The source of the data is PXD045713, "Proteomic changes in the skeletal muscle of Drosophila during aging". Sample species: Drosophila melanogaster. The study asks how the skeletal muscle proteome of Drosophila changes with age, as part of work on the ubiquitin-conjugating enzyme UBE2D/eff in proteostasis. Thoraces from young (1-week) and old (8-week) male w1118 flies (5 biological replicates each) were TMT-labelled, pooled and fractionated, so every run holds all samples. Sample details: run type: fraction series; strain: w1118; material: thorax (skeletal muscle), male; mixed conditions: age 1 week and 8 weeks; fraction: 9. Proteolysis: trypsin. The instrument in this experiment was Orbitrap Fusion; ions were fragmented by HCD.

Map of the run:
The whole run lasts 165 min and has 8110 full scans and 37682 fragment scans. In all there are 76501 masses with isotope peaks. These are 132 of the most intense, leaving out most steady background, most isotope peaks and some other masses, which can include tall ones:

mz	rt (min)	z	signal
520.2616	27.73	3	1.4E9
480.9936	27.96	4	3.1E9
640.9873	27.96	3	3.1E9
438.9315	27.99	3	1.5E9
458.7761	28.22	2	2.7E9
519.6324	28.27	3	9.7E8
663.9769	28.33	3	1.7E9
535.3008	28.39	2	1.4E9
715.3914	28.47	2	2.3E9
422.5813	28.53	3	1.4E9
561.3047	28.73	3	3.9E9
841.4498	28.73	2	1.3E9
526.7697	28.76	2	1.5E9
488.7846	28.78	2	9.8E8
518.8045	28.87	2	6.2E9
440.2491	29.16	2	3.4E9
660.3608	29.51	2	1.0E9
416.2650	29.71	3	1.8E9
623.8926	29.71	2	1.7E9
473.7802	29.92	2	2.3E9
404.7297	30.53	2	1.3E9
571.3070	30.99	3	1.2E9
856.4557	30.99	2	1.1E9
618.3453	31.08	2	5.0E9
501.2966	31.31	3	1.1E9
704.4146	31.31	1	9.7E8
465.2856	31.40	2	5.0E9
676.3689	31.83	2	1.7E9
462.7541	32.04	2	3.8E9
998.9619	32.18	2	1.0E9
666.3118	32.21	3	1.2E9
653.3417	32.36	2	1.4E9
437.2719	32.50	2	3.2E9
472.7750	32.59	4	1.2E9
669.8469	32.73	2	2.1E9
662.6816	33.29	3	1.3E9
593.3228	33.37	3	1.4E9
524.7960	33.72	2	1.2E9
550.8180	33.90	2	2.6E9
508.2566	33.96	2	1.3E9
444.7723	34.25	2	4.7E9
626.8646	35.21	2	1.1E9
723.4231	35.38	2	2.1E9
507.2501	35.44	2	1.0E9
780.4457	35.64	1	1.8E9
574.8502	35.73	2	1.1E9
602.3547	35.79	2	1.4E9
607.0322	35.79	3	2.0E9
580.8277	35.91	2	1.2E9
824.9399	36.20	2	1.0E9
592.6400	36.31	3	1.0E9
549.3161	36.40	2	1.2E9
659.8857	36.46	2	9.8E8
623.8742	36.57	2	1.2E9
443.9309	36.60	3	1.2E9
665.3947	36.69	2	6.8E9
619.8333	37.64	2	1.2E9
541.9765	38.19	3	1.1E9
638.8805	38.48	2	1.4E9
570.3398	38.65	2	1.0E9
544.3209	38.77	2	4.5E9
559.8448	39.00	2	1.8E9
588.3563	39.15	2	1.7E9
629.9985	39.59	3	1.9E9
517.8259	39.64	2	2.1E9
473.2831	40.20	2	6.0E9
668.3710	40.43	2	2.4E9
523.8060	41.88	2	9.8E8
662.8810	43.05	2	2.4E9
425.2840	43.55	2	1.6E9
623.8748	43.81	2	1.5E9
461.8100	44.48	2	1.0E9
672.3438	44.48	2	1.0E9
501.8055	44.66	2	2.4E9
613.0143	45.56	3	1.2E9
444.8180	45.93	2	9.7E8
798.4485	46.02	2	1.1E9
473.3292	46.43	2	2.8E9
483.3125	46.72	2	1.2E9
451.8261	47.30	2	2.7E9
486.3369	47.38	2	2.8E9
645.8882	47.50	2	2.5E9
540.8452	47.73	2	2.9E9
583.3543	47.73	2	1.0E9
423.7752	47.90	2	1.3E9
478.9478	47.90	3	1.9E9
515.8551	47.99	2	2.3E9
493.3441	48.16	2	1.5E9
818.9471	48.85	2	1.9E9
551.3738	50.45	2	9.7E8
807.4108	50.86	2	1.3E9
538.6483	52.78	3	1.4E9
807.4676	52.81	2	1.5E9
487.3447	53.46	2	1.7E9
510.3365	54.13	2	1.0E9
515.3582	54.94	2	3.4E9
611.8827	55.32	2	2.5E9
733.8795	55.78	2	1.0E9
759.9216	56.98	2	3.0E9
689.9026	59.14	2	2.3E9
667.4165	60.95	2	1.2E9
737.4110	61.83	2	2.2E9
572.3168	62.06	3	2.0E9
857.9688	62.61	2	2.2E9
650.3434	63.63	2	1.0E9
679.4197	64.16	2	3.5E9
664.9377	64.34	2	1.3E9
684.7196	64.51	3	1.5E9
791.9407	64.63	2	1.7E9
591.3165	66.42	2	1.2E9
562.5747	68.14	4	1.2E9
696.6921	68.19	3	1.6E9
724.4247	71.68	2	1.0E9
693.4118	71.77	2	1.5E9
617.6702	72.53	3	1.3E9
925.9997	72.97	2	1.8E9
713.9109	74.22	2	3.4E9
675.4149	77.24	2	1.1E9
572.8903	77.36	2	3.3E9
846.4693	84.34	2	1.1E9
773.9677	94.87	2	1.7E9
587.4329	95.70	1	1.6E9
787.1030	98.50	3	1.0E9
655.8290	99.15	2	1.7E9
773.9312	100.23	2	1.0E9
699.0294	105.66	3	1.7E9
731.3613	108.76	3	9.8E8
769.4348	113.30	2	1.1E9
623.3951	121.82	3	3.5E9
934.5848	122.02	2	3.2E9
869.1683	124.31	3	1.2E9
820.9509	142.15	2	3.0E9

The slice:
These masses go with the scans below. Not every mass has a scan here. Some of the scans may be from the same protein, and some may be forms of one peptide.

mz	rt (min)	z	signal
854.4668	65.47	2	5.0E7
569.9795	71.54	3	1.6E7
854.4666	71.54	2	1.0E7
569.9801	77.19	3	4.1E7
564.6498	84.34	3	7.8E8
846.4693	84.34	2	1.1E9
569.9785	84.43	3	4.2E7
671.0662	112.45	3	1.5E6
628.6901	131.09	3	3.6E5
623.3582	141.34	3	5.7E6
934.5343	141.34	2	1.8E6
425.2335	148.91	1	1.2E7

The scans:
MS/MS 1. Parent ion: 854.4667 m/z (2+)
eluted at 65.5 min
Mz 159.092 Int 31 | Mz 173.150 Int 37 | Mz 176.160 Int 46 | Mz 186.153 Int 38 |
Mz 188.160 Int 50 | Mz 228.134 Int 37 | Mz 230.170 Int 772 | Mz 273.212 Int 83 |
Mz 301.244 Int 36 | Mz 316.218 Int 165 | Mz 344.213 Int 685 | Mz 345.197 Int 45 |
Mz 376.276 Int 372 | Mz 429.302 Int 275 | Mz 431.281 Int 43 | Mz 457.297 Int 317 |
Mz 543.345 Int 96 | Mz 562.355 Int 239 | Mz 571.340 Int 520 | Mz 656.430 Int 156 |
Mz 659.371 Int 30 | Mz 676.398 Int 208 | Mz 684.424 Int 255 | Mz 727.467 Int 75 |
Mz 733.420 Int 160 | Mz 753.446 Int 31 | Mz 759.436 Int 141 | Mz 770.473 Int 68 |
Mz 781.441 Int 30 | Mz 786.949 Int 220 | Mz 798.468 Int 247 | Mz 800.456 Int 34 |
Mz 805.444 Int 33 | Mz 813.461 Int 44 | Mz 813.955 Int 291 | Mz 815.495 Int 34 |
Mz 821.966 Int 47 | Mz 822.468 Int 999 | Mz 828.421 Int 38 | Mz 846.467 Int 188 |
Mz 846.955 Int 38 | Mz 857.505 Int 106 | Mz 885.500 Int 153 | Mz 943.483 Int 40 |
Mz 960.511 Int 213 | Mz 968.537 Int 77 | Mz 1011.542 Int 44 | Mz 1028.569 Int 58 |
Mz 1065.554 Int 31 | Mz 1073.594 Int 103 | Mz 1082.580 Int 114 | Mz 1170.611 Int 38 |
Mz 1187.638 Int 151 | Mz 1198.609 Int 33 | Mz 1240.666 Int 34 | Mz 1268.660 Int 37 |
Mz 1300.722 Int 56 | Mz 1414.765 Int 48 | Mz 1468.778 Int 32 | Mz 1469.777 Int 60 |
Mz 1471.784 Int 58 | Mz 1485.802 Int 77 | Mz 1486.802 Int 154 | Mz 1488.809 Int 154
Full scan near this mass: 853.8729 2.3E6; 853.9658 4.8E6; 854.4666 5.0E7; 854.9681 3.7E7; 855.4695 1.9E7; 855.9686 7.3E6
Likeliest peptide: [TMT6plex]-NINLNSM[Oxidation]NWK[TMT6plex] (high)
What each peak is: [(159.092, "immonium W"), (230.170, "tag ion"), (316.218, "a1"), (344.213, "b1"), (376.276, "y1"), (429.302, "a2"), (457.297, "b2"), (543.345, "a3"), (562.355, "y2"), (571.340, "b3"), (656.430, "a4"), (659.371, "y3-NH3"), (676.398, "y3"), (684.424, "b4"), (759.436, "y4-CH4SO"), (770.473, "a5"), (781.441, "b5-NH3"), (798.468, "b5"), (822.468, "parent-CH4SO(2+)"), (846.467, "y5-CH4SO"), (857.505, "a6"), (885.500, "b6"), (960.511, "y6-CH4SO"), (968.537, "b7-CH4SO"), (1073.594, "y7-CH4SO"), (1082.580, "b8-CH4SO"), (1187.638, "y8-CH4SO"), (1268.660, "b9-CH4SO"), (1300.722, "y9-CH4SO")]

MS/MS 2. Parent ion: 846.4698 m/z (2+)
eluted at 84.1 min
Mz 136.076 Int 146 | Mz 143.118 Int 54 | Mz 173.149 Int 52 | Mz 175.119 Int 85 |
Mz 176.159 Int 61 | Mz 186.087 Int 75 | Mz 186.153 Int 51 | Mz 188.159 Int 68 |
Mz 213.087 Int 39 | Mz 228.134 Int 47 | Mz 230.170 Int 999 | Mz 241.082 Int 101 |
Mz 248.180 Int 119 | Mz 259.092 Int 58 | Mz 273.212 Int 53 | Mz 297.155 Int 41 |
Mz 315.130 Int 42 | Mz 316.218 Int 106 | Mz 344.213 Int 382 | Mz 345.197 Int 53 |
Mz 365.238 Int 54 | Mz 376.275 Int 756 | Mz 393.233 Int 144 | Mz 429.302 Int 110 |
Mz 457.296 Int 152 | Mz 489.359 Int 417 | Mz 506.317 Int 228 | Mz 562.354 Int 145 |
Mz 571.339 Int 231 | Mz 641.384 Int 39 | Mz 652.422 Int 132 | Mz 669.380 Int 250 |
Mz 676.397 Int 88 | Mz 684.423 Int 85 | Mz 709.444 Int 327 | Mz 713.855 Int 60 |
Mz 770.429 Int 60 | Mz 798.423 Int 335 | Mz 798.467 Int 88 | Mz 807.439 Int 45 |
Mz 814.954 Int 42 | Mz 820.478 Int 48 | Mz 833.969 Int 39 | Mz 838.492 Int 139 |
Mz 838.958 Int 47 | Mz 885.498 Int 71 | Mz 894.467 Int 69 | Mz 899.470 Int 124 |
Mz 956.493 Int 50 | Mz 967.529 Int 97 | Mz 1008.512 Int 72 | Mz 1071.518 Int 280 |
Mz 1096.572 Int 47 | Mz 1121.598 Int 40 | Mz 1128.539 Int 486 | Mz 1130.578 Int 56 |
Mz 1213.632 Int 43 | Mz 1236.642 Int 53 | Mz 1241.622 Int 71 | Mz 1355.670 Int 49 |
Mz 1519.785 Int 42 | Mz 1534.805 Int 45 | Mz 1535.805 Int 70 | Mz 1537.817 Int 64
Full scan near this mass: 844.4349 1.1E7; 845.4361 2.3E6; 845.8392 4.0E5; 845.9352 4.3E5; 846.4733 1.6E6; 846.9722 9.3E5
Compared with scan 1, this peptide measures about 15.99 Da lighter. Shared peaks include that scan's b2, b3, b4, b5, b6, y1, y2 and y3.
Likeliest peptide: [TMT6plex]-NINLNSMNWK[TMT6plex] (high)
What each peak is: [(230.170, "tag ion"), (316.218, "a1"), (344.213, "b1"), (376.275, "y1"), (429.302, "a2"), (457.296, "b2"), (562.354, "y2"), (571.339, "b3"), (676.397, "y3"), (684.423, "b4"), (798.467, "b5"), (807.439, "y4"), (885.498, "b6"), (894.467, "y5"), (1008.512, "y6"), (1121.598, "y7"), (1130.578, "b8")]

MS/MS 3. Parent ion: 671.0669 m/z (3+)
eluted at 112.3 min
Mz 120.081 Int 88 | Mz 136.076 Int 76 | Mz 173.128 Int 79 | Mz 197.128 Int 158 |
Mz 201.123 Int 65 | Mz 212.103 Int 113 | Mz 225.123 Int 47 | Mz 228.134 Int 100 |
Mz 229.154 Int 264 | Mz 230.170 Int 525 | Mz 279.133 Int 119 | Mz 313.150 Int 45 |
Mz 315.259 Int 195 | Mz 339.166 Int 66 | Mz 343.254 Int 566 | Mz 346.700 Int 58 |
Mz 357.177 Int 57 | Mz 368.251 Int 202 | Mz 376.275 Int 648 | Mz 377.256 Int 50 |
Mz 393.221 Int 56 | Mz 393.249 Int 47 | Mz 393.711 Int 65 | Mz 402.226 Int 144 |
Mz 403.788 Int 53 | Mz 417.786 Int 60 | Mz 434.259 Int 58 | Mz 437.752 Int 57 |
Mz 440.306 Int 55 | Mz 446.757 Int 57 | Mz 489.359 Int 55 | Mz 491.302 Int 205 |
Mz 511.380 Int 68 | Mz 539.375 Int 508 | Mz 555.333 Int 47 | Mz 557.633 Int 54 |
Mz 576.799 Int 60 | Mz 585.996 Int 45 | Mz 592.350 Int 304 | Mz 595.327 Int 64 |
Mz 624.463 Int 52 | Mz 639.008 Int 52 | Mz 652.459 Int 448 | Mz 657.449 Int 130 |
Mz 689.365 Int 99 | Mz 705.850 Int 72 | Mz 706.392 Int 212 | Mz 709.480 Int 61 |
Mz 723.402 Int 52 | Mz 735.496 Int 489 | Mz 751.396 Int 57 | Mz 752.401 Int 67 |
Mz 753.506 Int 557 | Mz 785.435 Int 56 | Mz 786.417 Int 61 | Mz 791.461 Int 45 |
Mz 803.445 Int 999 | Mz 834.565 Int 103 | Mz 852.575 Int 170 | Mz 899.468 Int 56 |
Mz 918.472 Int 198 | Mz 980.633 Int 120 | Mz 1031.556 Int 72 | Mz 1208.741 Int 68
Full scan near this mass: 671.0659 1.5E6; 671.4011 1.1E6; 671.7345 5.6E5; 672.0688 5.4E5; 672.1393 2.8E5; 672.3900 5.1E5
Likeliest peptide: [TMT6plex]-IPVLTVQLDPNTDK[TMT6plex] (high)
What each peak is: [(173.128, "int. TV-CO"), (197.128, "int. PV"), (201.123, "int. TV"), (212.103, "int. PN"), (228.134, "int. VQ"), (230.170, "tag ion"), (313.150, "int. PNT"), (315.259, "a1"), (343.254, "b1"), (357.177, "int. QLD"), (376.275, "y1"), (393.221, "y5-H2O(2+)"), (393.711, "y5-NH3(2+)"), (402.226, "y5(2+)"), (440.306, "b2"), (491.302, "y2"), (511.380, "a3"), (539.375, "b3"), (592.350, "y3"), (624.463, "a4"), (652.459, "b4"), (689.365, "y4-NH3"), (706.392, "y4"), (735.496, "b5-H2O"), (753.506, "b5"), (785.435, "y5-H2O"), (786.417, "y5-NH3"), (803.445, "y5"), (834.565, "b6-H2O"), (852.575, "b6"), (918.472, "y6"), (980.633, "b7"), (1031.556, "y7"), (1208.741, "b9")]

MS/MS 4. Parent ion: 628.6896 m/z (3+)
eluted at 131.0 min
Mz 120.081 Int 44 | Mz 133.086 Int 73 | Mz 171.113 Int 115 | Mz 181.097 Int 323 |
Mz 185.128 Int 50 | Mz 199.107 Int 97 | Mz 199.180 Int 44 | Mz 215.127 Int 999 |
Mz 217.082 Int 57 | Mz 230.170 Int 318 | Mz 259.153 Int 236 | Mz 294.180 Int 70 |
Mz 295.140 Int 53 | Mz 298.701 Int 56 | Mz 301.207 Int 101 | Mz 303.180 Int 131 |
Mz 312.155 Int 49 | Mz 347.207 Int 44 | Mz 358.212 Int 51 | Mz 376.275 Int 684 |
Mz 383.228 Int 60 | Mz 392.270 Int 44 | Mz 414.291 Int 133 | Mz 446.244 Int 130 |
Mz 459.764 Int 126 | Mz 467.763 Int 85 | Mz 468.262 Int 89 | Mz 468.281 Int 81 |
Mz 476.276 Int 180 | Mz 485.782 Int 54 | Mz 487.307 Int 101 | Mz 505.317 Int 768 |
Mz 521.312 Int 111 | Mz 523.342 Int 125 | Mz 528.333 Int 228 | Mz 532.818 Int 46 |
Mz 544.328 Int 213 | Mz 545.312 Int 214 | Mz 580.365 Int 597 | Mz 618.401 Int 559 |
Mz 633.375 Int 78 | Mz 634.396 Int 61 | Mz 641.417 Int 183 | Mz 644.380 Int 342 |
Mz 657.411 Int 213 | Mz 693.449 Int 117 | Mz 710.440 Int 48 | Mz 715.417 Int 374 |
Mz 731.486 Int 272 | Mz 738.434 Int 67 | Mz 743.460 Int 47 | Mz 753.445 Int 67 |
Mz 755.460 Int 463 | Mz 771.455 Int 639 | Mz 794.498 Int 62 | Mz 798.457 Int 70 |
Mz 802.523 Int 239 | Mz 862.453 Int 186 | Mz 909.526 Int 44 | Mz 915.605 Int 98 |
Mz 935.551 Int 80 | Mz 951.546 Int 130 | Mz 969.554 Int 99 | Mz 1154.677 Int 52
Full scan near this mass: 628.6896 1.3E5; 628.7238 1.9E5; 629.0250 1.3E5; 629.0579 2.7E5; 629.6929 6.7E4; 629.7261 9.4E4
Likeliest peptide: [TMT6plex]-TDVVAM[Oxidation]LDTLGFK[TMT6plex] (high)
What each peak is: [(120.081, "immonium F"), (230.170, "tag ion"), (376.275, "y1"), (446.244, "b2"), (523.342, "y2"), (545.312, "b3"), (580.365, "y3"), (644.380, "b4"), (693.449, "y4"), (715.417, "b5"), (794.498, "y5"), (798.457, "b6-CH4SO"), (862.453, "b6"), (909.526, "y6")]

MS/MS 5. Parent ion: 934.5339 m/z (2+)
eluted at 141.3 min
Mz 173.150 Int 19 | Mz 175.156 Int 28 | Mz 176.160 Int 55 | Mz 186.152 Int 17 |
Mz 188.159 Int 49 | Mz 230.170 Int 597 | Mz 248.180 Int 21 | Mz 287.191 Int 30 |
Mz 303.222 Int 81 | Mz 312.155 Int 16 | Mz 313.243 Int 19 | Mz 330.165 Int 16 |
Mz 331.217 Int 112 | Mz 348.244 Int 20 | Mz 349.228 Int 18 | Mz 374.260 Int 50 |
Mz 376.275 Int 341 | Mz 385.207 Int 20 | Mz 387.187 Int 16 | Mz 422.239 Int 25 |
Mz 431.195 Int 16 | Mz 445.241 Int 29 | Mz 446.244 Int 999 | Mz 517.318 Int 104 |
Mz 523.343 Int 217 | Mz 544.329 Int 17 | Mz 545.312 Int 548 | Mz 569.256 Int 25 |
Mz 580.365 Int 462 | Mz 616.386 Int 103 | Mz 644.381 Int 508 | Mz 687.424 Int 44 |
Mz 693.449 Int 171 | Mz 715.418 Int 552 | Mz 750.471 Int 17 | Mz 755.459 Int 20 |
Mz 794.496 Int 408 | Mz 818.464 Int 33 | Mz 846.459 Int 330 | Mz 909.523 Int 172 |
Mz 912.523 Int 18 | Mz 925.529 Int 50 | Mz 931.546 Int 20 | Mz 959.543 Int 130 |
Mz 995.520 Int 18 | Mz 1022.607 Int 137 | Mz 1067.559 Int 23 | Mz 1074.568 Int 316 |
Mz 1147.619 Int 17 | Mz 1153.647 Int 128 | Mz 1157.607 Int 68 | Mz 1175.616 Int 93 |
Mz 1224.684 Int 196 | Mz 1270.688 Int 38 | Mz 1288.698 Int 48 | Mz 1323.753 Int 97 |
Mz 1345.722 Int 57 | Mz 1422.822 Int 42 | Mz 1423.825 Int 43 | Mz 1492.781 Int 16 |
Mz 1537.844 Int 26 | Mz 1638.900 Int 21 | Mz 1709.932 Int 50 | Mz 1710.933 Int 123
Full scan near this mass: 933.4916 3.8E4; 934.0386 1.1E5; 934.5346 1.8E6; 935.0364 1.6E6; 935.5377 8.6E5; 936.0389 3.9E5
Against scan 4, this peptide measures about 15.99 Da lighter. The peaks in common include scan 4's b4, b5, y1, y2, y3, y4, y5 and y6. Shifted by that mass: that scan's b6 to 846.459.
Likeliest peptide: [TMT6plex]-TDVVAMLDTLGFK[TMT6plex] (high)
What each peak is: [(230.170, "tag ion"), (303.222, "a1"), (312.155, "int. LDT-H2O"), (330.165, "int. LDT"), (331.217, "b1"), (376.275, "y1"), (385.207, "int. DVVA"), (387.187, "int. DTLG"), (431.195, "int. AMLD"), (446.244, "b2"), (517.318, "a3"), (523.343, "y2"), (545.312, "b3"), (580.365, "y3"), (616.386, "a4"), (644.381, "b4"), (687.424, "a5"), (693.449, "y4"), (715.418, "b5"), (794.496, "y5"), (818.464, "a6"), (846.459, "b6"), (909.523, "y6"), (925.529, "parent-H2O(2+)"), (931.546, "a7"), (959.543, "b7"), (1022.607, "y7"), (1074.568, "b8"), (1147.619, "a9"), (1153.647, "y8"), (1157.607, "b9-H2O"), (1175.616, "b9"), (1224.684, "y9"), (1270.688, "b10-H2O"), (1288.698, "b10"), (1323.753, "y10"), (1345.722, "b11"), (1422.822, "y11"), (1423.825, "y11 13C"), (1492.781, "b12"), (1537.844, "y12")]

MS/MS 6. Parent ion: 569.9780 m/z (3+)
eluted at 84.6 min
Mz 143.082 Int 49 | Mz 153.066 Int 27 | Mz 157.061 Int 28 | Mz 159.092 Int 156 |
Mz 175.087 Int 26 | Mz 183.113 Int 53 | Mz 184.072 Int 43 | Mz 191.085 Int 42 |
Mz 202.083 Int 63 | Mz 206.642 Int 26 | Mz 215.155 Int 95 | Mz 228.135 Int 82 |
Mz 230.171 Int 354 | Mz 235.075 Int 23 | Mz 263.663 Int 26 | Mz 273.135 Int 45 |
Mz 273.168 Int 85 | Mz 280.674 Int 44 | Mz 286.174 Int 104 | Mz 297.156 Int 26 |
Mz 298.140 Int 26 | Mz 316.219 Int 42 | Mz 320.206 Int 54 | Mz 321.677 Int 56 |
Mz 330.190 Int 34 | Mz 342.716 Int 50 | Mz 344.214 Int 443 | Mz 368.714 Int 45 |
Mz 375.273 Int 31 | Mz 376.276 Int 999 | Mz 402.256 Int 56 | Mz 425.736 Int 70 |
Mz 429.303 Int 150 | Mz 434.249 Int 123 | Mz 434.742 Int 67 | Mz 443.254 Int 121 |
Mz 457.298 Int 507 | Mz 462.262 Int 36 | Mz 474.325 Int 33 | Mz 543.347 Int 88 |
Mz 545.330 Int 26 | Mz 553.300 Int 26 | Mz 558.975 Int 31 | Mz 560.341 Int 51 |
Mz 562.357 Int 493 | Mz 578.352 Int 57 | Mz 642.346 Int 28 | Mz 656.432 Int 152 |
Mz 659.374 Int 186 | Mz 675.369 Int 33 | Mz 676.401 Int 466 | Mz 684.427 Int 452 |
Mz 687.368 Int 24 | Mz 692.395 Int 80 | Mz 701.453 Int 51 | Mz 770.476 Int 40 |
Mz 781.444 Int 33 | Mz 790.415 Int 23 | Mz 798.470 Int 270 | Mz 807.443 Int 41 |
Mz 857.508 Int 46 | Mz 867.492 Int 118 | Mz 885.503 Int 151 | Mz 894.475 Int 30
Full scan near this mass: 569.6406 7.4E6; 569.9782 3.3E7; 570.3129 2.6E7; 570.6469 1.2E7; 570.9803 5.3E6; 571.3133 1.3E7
Same neutral mass as scan 1, in a different charge state, but 19 min later. The peaks in common include scan 1's b1, b2, b4, b5, b6, y1, y2 and y3.
Likeliest peptide: [TMT6plex]-NINLNSM[Oxidation]NWK[TMT6plex] (high)
What each peak is: [(159.092, "immonium W"), (184.072, "int. NS-H2O"), (202.083, "int. NS"), (228.135, "int. IN"), (230.171, "tag ion"), (235.075, "int. SM[Oxidation]"), (273.168, "y2-NH3(2+)"), (316.219, "a1"), (330.190, "y3-NH3(2+)"), (344.214, "b1"), (376.276, "y1"), (429.303, "a2"), (457.298, "b2"), (543.347, "a3"), (545.330, "y2-NH3"), (562.357, "y2"), (656.432, "a4"), (659.374, "y3-NH3"), (676.401, "y3"), (684.427, "b4"), (770.476, "a5"), (781.444, "b5-NH3"), (798.470, "b5"), (857.508, "a6"), (867.492, "b6-H2O"), (885.503, "b6")]

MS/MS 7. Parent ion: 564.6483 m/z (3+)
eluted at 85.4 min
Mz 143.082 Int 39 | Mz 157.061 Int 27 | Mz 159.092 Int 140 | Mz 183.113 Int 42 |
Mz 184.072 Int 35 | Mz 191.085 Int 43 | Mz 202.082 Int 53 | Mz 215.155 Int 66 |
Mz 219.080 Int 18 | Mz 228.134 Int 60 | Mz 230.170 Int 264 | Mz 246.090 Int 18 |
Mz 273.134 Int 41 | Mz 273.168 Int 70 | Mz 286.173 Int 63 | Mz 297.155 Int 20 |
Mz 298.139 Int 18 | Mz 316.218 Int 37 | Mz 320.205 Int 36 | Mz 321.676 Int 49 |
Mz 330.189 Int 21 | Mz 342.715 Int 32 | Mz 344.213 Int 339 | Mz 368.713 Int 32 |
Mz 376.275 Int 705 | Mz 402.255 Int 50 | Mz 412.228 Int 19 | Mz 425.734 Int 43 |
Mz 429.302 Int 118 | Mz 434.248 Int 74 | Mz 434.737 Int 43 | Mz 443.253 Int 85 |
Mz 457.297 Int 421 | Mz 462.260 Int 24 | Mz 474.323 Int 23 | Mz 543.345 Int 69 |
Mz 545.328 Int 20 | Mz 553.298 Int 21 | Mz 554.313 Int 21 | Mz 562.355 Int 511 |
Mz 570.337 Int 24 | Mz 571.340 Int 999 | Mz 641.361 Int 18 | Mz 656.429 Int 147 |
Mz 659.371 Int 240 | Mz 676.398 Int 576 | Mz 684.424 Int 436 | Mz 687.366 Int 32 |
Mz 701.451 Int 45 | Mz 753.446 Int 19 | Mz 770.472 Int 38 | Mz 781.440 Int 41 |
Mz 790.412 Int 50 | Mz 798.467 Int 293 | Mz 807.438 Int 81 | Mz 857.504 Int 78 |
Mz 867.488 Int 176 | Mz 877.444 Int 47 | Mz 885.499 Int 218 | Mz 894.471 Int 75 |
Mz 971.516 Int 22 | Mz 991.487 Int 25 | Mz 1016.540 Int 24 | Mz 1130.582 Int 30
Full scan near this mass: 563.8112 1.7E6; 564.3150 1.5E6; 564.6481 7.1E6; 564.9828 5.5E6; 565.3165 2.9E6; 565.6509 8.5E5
Same neutral mass as scan 2, at another charge. Recurring here: that scan's b5, b6, b8, y1, y2, y3, y4 and y5.
Likeliest peptide: [TMT6plex]-NINLNSMNWK[TMT6plex] (high)
What each peak is: [(159.092, "immonium W"), (184.072, "int. NS-H2O"), (191.085, "int. SM-CO"), (202.082, "int. NS"), (219.080, "int. SM"), (228.134, "int. IN"), (230.170, "tag ion"), (246.090, "int. MN"), (273.168, "y2-NH3(2+)"), (316.218, "a1"), (330.189, "y3-NH3(2+)"), (344.213, "b1"), (376.275, "y1"), (429.302, "a2"), (457.297, "b2"), (543.345, "a3"), (545.328, "y2-NH3"), (554.313, "b3-NH3"), (562.355, "y2"), (571.340, "b3"), (656.429, "a4"), (659.371, "y3-NH3"), (676.398, "y3"), (684.424, "b4"), (770.472, "a5"), (781.440, "b5-NH3"), (790.412, "y4-NH3"), (798.467, "b5"), (807.438, "y4"), (857.504, "a6"), (867.488, "b6-H2O"), (877.444, "y5-NH3"), (885.499, "b6"), (894.471, "y5"), (991.487, "y6-NH3"), (1016.540, "b7"), (1130.582, "b8")]

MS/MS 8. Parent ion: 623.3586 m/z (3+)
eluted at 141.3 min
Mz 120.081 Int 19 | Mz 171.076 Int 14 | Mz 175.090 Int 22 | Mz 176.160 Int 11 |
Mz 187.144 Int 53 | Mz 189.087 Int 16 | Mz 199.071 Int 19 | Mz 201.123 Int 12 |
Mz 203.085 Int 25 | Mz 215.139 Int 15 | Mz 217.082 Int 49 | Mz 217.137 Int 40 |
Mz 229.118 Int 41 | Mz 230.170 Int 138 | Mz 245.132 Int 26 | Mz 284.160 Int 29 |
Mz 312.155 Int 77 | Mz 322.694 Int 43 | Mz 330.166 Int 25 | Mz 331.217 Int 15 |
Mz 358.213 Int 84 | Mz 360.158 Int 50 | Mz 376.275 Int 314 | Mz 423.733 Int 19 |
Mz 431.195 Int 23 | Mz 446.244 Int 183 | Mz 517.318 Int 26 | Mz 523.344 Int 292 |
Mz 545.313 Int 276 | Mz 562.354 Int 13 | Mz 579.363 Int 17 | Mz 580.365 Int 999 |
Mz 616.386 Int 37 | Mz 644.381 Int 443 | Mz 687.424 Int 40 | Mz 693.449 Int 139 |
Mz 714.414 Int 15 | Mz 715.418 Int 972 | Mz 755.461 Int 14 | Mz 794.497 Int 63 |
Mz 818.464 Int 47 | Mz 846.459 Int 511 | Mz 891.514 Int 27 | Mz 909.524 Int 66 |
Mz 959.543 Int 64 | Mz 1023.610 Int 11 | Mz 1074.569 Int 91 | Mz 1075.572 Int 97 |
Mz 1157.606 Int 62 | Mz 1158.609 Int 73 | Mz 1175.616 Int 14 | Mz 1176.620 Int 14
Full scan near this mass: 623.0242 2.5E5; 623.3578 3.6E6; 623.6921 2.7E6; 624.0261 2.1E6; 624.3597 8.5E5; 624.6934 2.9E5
Same neutral mass as scan 5, in a different charge state and at about the same time. Shared peaks include scan 5's b8, b9, y1, y2, y3, y4, y5 and y6.
Likeliest peptide: [TMT6plex]-TDVVAMLDTLGFK[TMT6plex] (high)
What each peak is: [(120.081, "immonium F"), (175.090, "int. AM-CO"), (187.144, "int. TL-CO"), (189.087, "int. DT-CO"), (199.071, "int. DT-H2O"), (201.123, "int. LD-CO"), (203.085, "int. AM"), (215.139, "int. TL"), (217.082, "int. DT"), (217.137, "int. ML-CO"), (229.118, "int. LD"), (230.170, "tag ion"), (245.132, "int. ML"), (312.155, "int. LDT-H2O"), (330.166, "int. LDT"), (331.217, "b1"), (360.158, "int. MLD"), (376.275, "y1"), (431.195, "int. AMLD"), (446.244, "b2"), (517.318, "a3"), (523.344, "y2"), (545.313, "b3"), (562.354, "y3-H2O"), (580.365, "y3"), (616.386, "a4"), (644.381, "b4"), (687.424, "a5"), (693.449, "y4"), (715.418, "b5"), (794.497, "y5"), (818.464, "a6"), (846.459, "b6"), (891.514, "y6-H2O"), (909.524, "y6"), (959.543, "b7"), (1074.569, "b8"), (1075.572, "b8 13C"), (1157.606, "b9-H2O"), (1158.609, "b9-H2O 13C"), (1175.616, "b9"), (1176.620, "b9 13C")]

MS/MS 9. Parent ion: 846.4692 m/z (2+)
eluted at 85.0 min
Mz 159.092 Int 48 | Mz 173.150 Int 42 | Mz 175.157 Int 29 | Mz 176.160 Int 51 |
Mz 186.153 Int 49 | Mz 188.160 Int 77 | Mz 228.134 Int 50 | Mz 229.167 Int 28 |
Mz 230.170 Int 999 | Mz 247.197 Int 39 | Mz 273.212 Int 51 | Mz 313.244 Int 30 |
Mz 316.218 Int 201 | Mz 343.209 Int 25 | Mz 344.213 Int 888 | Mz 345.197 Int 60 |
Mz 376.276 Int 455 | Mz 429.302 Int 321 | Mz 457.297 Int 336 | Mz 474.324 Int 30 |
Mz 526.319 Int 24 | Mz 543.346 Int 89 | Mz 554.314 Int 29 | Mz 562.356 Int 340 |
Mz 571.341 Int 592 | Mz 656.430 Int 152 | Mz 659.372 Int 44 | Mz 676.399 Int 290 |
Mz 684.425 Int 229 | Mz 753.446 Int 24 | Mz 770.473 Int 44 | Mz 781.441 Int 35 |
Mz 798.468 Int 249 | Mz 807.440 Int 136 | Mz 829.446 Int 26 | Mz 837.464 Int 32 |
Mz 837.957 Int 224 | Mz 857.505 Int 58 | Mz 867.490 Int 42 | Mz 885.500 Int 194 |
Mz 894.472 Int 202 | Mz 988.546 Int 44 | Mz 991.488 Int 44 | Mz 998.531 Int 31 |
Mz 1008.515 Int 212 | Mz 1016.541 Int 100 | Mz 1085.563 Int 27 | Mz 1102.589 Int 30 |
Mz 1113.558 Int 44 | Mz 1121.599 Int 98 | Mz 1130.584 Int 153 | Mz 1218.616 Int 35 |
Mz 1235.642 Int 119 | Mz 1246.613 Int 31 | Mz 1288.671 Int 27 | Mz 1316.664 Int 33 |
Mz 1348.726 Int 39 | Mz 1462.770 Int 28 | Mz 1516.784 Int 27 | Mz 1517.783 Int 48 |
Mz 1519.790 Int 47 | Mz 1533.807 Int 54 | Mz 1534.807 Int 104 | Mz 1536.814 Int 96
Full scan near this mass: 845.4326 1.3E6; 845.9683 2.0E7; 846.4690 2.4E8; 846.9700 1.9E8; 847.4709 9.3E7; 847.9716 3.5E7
Same neutral mass as scan 7, at another charge and at about the same time. Recurring here: that scan's b6, b7, b8, y1, y2, y3, y4 and y5.
Likeliest peptide: [TMT6plex]-NINLNSMNWK[TMT6plex] (high)
What each peak is: [(159.092, "immonium W"), (228.134, "int. IN"), (230.170, "tag ion"), (316.218, "a1"), (344.213, "b1"), (376.276, "y1"), (429.302, "a2"), (457.297, "b2"), (543.346, "a3"), (554.314, "b3-NH3"), (562.356, "y2"), (571.341, "b3"), (656.430, "a4"), (659.372, "y3-NH3"), (676.399, "y3"), (684.425, "b4"), (770.473, "a5"), (781.441, "b5-NH3"), (798.468, "b5"), (807.440, "y4"), (837.464, "parent-H2O(2+)"), (837.957, "parent-NH3(2+)"), (857.505, "a6"), (867.490, "b6-H2O"), (885.500, "b6"), (894.472, "y5"), (988.546, "a7"), (991.488, "y6-NH3"), (998.531, "b7-H2O"), (1008.515, "y6"), (1016.541, "b7"), (1102.589, "a8"), (1113.558, "b8-NH3"), (1121.599, "y7"), (1130.584, "b8"), (1218.616, "y8-NH3"), (1235.642, "y8"), (1288.671, "a9"), (1316.664, "b9"), (1348.726, "y9")]

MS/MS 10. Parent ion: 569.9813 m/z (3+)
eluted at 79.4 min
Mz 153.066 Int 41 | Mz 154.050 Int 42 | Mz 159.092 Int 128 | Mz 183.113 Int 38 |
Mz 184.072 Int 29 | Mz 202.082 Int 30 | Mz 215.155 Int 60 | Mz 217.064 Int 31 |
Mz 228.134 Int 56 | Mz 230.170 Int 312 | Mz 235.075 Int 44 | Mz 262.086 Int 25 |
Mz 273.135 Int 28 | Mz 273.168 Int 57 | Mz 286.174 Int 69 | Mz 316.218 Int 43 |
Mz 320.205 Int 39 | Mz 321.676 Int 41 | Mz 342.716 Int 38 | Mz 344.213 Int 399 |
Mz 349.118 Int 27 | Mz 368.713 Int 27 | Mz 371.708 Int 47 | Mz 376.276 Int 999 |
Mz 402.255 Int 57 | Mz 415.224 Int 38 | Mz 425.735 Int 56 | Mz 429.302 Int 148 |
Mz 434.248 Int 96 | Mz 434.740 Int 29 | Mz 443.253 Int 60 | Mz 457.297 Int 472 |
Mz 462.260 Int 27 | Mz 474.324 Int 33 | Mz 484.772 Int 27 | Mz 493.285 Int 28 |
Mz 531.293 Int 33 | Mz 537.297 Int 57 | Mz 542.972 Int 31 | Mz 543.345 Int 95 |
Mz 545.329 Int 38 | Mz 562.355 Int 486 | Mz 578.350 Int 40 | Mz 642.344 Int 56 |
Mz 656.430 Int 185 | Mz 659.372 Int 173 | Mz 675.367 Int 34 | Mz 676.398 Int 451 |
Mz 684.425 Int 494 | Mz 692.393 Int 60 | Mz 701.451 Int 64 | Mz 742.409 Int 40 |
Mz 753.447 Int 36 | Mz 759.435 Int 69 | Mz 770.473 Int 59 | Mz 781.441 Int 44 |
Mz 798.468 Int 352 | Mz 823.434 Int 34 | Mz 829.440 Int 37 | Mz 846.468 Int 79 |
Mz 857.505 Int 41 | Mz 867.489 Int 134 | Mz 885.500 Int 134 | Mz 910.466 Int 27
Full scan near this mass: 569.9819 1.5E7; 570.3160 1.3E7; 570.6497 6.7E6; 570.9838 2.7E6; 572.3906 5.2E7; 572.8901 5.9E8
Same neutral mass as scan 1, in a different charge state, but 14 min later. Shared peaks include scan 1's b1, b2, b4, b5, b6, y1, y2 and y3.
Likeliest peptide: [TMT6plex]-NINLNSM[Oxidation]NWK[TMT6plex] (high)
What each peak is: [(159.092, "immonium W"), (184.072, "int. NS-H2O"), (202.082, "int. NS"), (217.064, "int. SM[Oxidation]-H2O"), (228.134, "int. IN"), (230.170, "tag ion"), (235.075, "int. SM[Oxidation]"), (262.086, "int. M[Oxidation]N"), (273.168, "y2-NH3(2+)"), (316.218, "a1"), (344.213, "b1"), (349.118, "int. NSM[Oxidation]"), (376.276, "y1"), (429.302, "a2"), (457.297, "b2"), (543.345, "a3"), (545.329, "y2-NH3"), (562.355, "y2"), (656.430, "a4"), (659.372, "y3-NH3"), (676.398, "y3"), (684.425, "b4"), (759.435, "y4-CH4SO"), (770.473, "a5"), (781.441, "b5-NH3"), (798.468, "b5"), (823.434, "y4"), (846.468, "y5-CH4SO"), (857.505, "a6"), (867.489, "b6-H2O"), (885.500, "b6"), (910.466, "y5")]

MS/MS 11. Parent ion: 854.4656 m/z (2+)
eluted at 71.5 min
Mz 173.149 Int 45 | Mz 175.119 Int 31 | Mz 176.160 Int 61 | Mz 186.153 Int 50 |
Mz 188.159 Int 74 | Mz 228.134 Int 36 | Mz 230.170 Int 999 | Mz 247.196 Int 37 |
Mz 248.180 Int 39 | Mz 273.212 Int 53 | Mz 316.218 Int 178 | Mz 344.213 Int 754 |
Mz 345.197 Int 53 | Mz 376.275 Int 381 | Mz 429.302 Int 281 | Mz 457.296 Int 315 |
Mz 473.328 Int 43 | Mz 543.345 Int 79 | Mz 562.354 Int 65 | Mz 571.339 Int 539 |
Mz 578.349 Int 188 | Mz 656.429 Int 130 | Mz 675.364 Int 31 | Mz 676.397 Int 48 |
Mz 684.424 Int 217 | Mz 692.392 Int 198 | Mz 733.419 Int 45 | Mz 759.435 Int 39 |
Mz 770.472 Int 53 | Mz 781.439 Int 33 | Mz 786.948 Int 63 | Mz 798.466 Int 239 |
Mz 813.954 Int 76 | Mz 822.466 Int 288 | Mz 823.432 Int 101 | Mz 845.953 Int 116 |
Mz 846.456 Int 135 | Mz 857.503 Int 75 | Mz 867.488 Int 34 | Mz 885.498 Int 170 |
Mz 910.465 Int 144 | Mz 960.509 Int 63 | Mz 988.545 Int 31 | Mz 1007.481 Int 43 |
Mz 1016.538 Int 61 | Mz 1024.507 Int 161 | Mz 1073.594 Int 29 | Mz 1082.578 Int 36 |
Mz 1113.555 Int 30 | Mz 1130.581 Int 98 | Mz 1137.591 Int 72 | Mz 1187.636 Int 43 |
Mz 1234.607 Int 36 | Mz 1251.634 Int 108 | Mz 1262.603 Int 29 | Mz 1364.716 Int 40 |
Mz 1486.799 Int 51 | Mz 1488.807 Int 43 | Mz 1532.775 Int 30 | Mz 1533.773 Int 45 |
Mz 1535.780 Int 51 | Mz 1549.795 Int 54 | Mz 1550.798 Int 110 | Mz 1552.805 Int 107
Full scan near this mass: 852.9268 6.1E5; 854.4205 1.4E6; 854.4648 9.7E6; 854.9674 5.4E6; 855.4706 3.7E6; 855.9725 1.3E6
The same precursor as scan 1, but 6 min later. A modification may sit on another residue here, which would move the fragments between the two sites. Recurring here: that scan's b1, b2, b3, b4, b5, b6 and y1.
Likeliest peptide: [TMT6plex]-NINLNSMNW[Oxidation]K[TMT6plex] (high)
What each peak is: [(228.134, "int. IN"), (230.170, "tag ion"), (316.218, "a1"), (344.213, "b1"), (376.275, "y1"), (429.302, "a2"), (457.296, "b2"), (543.345, "a3"), (571.339, "b3"), (578.349, "y2"), (656.429, "a4"), (675.364, "y3-NH3"), (684.424, "b4"), (692.392, "y3"), (770.472, "a5"), (781.439, "b5-NH3"), (798.466, "b5"), (823.432, "y4"), (845.953, "parent-NH3(2+)"), (846.456, "parent-NH3(2+) 13C"), (857.503, "a6"), (867.488, "b6-H2O"), (885.498, "b6"), (910.465, "y5"), (988.545, "a7"), (1007.481, "y6-NH3"), (1016.538, "b7"), (1024.507, "y6"), (1113.555, "b8-NH3"), (1130.581, "b8"), (1137.591, "y7"), (1234.607, "y8-NH3"), (1251.634, "y8"), (1364.716, "y9")]

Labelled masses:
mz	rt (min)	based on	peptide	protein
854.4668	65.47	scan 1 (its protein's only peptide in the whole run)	[TMT6plex]-NINLNSM[Oxidation]NWK[TMT6plex]	mt:ATPase8 (rests on one peptide)
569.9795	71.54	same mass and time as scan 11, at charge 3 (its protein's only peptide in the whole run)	[TMT6plex]-NINLNSMNW[Oxidation]K[TMT6plex]	mt:ATPase8 (rests on one peptide)
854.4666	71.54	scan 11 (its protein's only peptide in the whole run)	[TMT6plex]-NINLNSMNW[Oxidation]K[TMT6plex]	mt:ATPase8 (rests on one peptide)
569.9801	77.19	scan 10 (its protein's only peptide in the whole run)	[TMT6plex]-NINLNSM[Oxidation]NWK[TMT6plex]	mt:ATPase8 (rests on one peptide)
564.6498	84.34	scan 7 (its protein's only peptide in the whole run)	[TMT6plex]-NINLNSMNWK[TMT6plex]	mt:ATPase8 (rests on one peptide)
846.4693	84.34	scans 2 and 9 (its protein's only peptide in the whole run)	[TMT6plex]-NINLNSMNWK[TMT6plex]	mt:ATPase8 (rests on one peptide)
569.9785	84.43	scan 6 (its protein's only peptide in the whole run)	[TMT6plex]-NINLNSM[Oxidation]NWK[TMT6plex]	mt:ATPase8 (rests on one peptide)
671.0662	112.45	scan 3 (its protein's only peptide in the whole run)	[TMT6plex]-IPVLTVQLDPNTDK[TMT6plex]	LD33689p (Q7K4L9) (rests on one peptide)
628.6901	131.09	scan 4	[TMT6plex]-TDVVAM[Oxidation]LDTLGFK[TMT6plex]	Gldc
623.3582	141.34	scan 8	[TMT6plex]-TDVVAMLDTLGFK[TMT6plex]	Gldc
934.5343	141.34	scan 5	[TMT6plex]-TDVVAMLDTLGFK[TMT6plex]	Gldc
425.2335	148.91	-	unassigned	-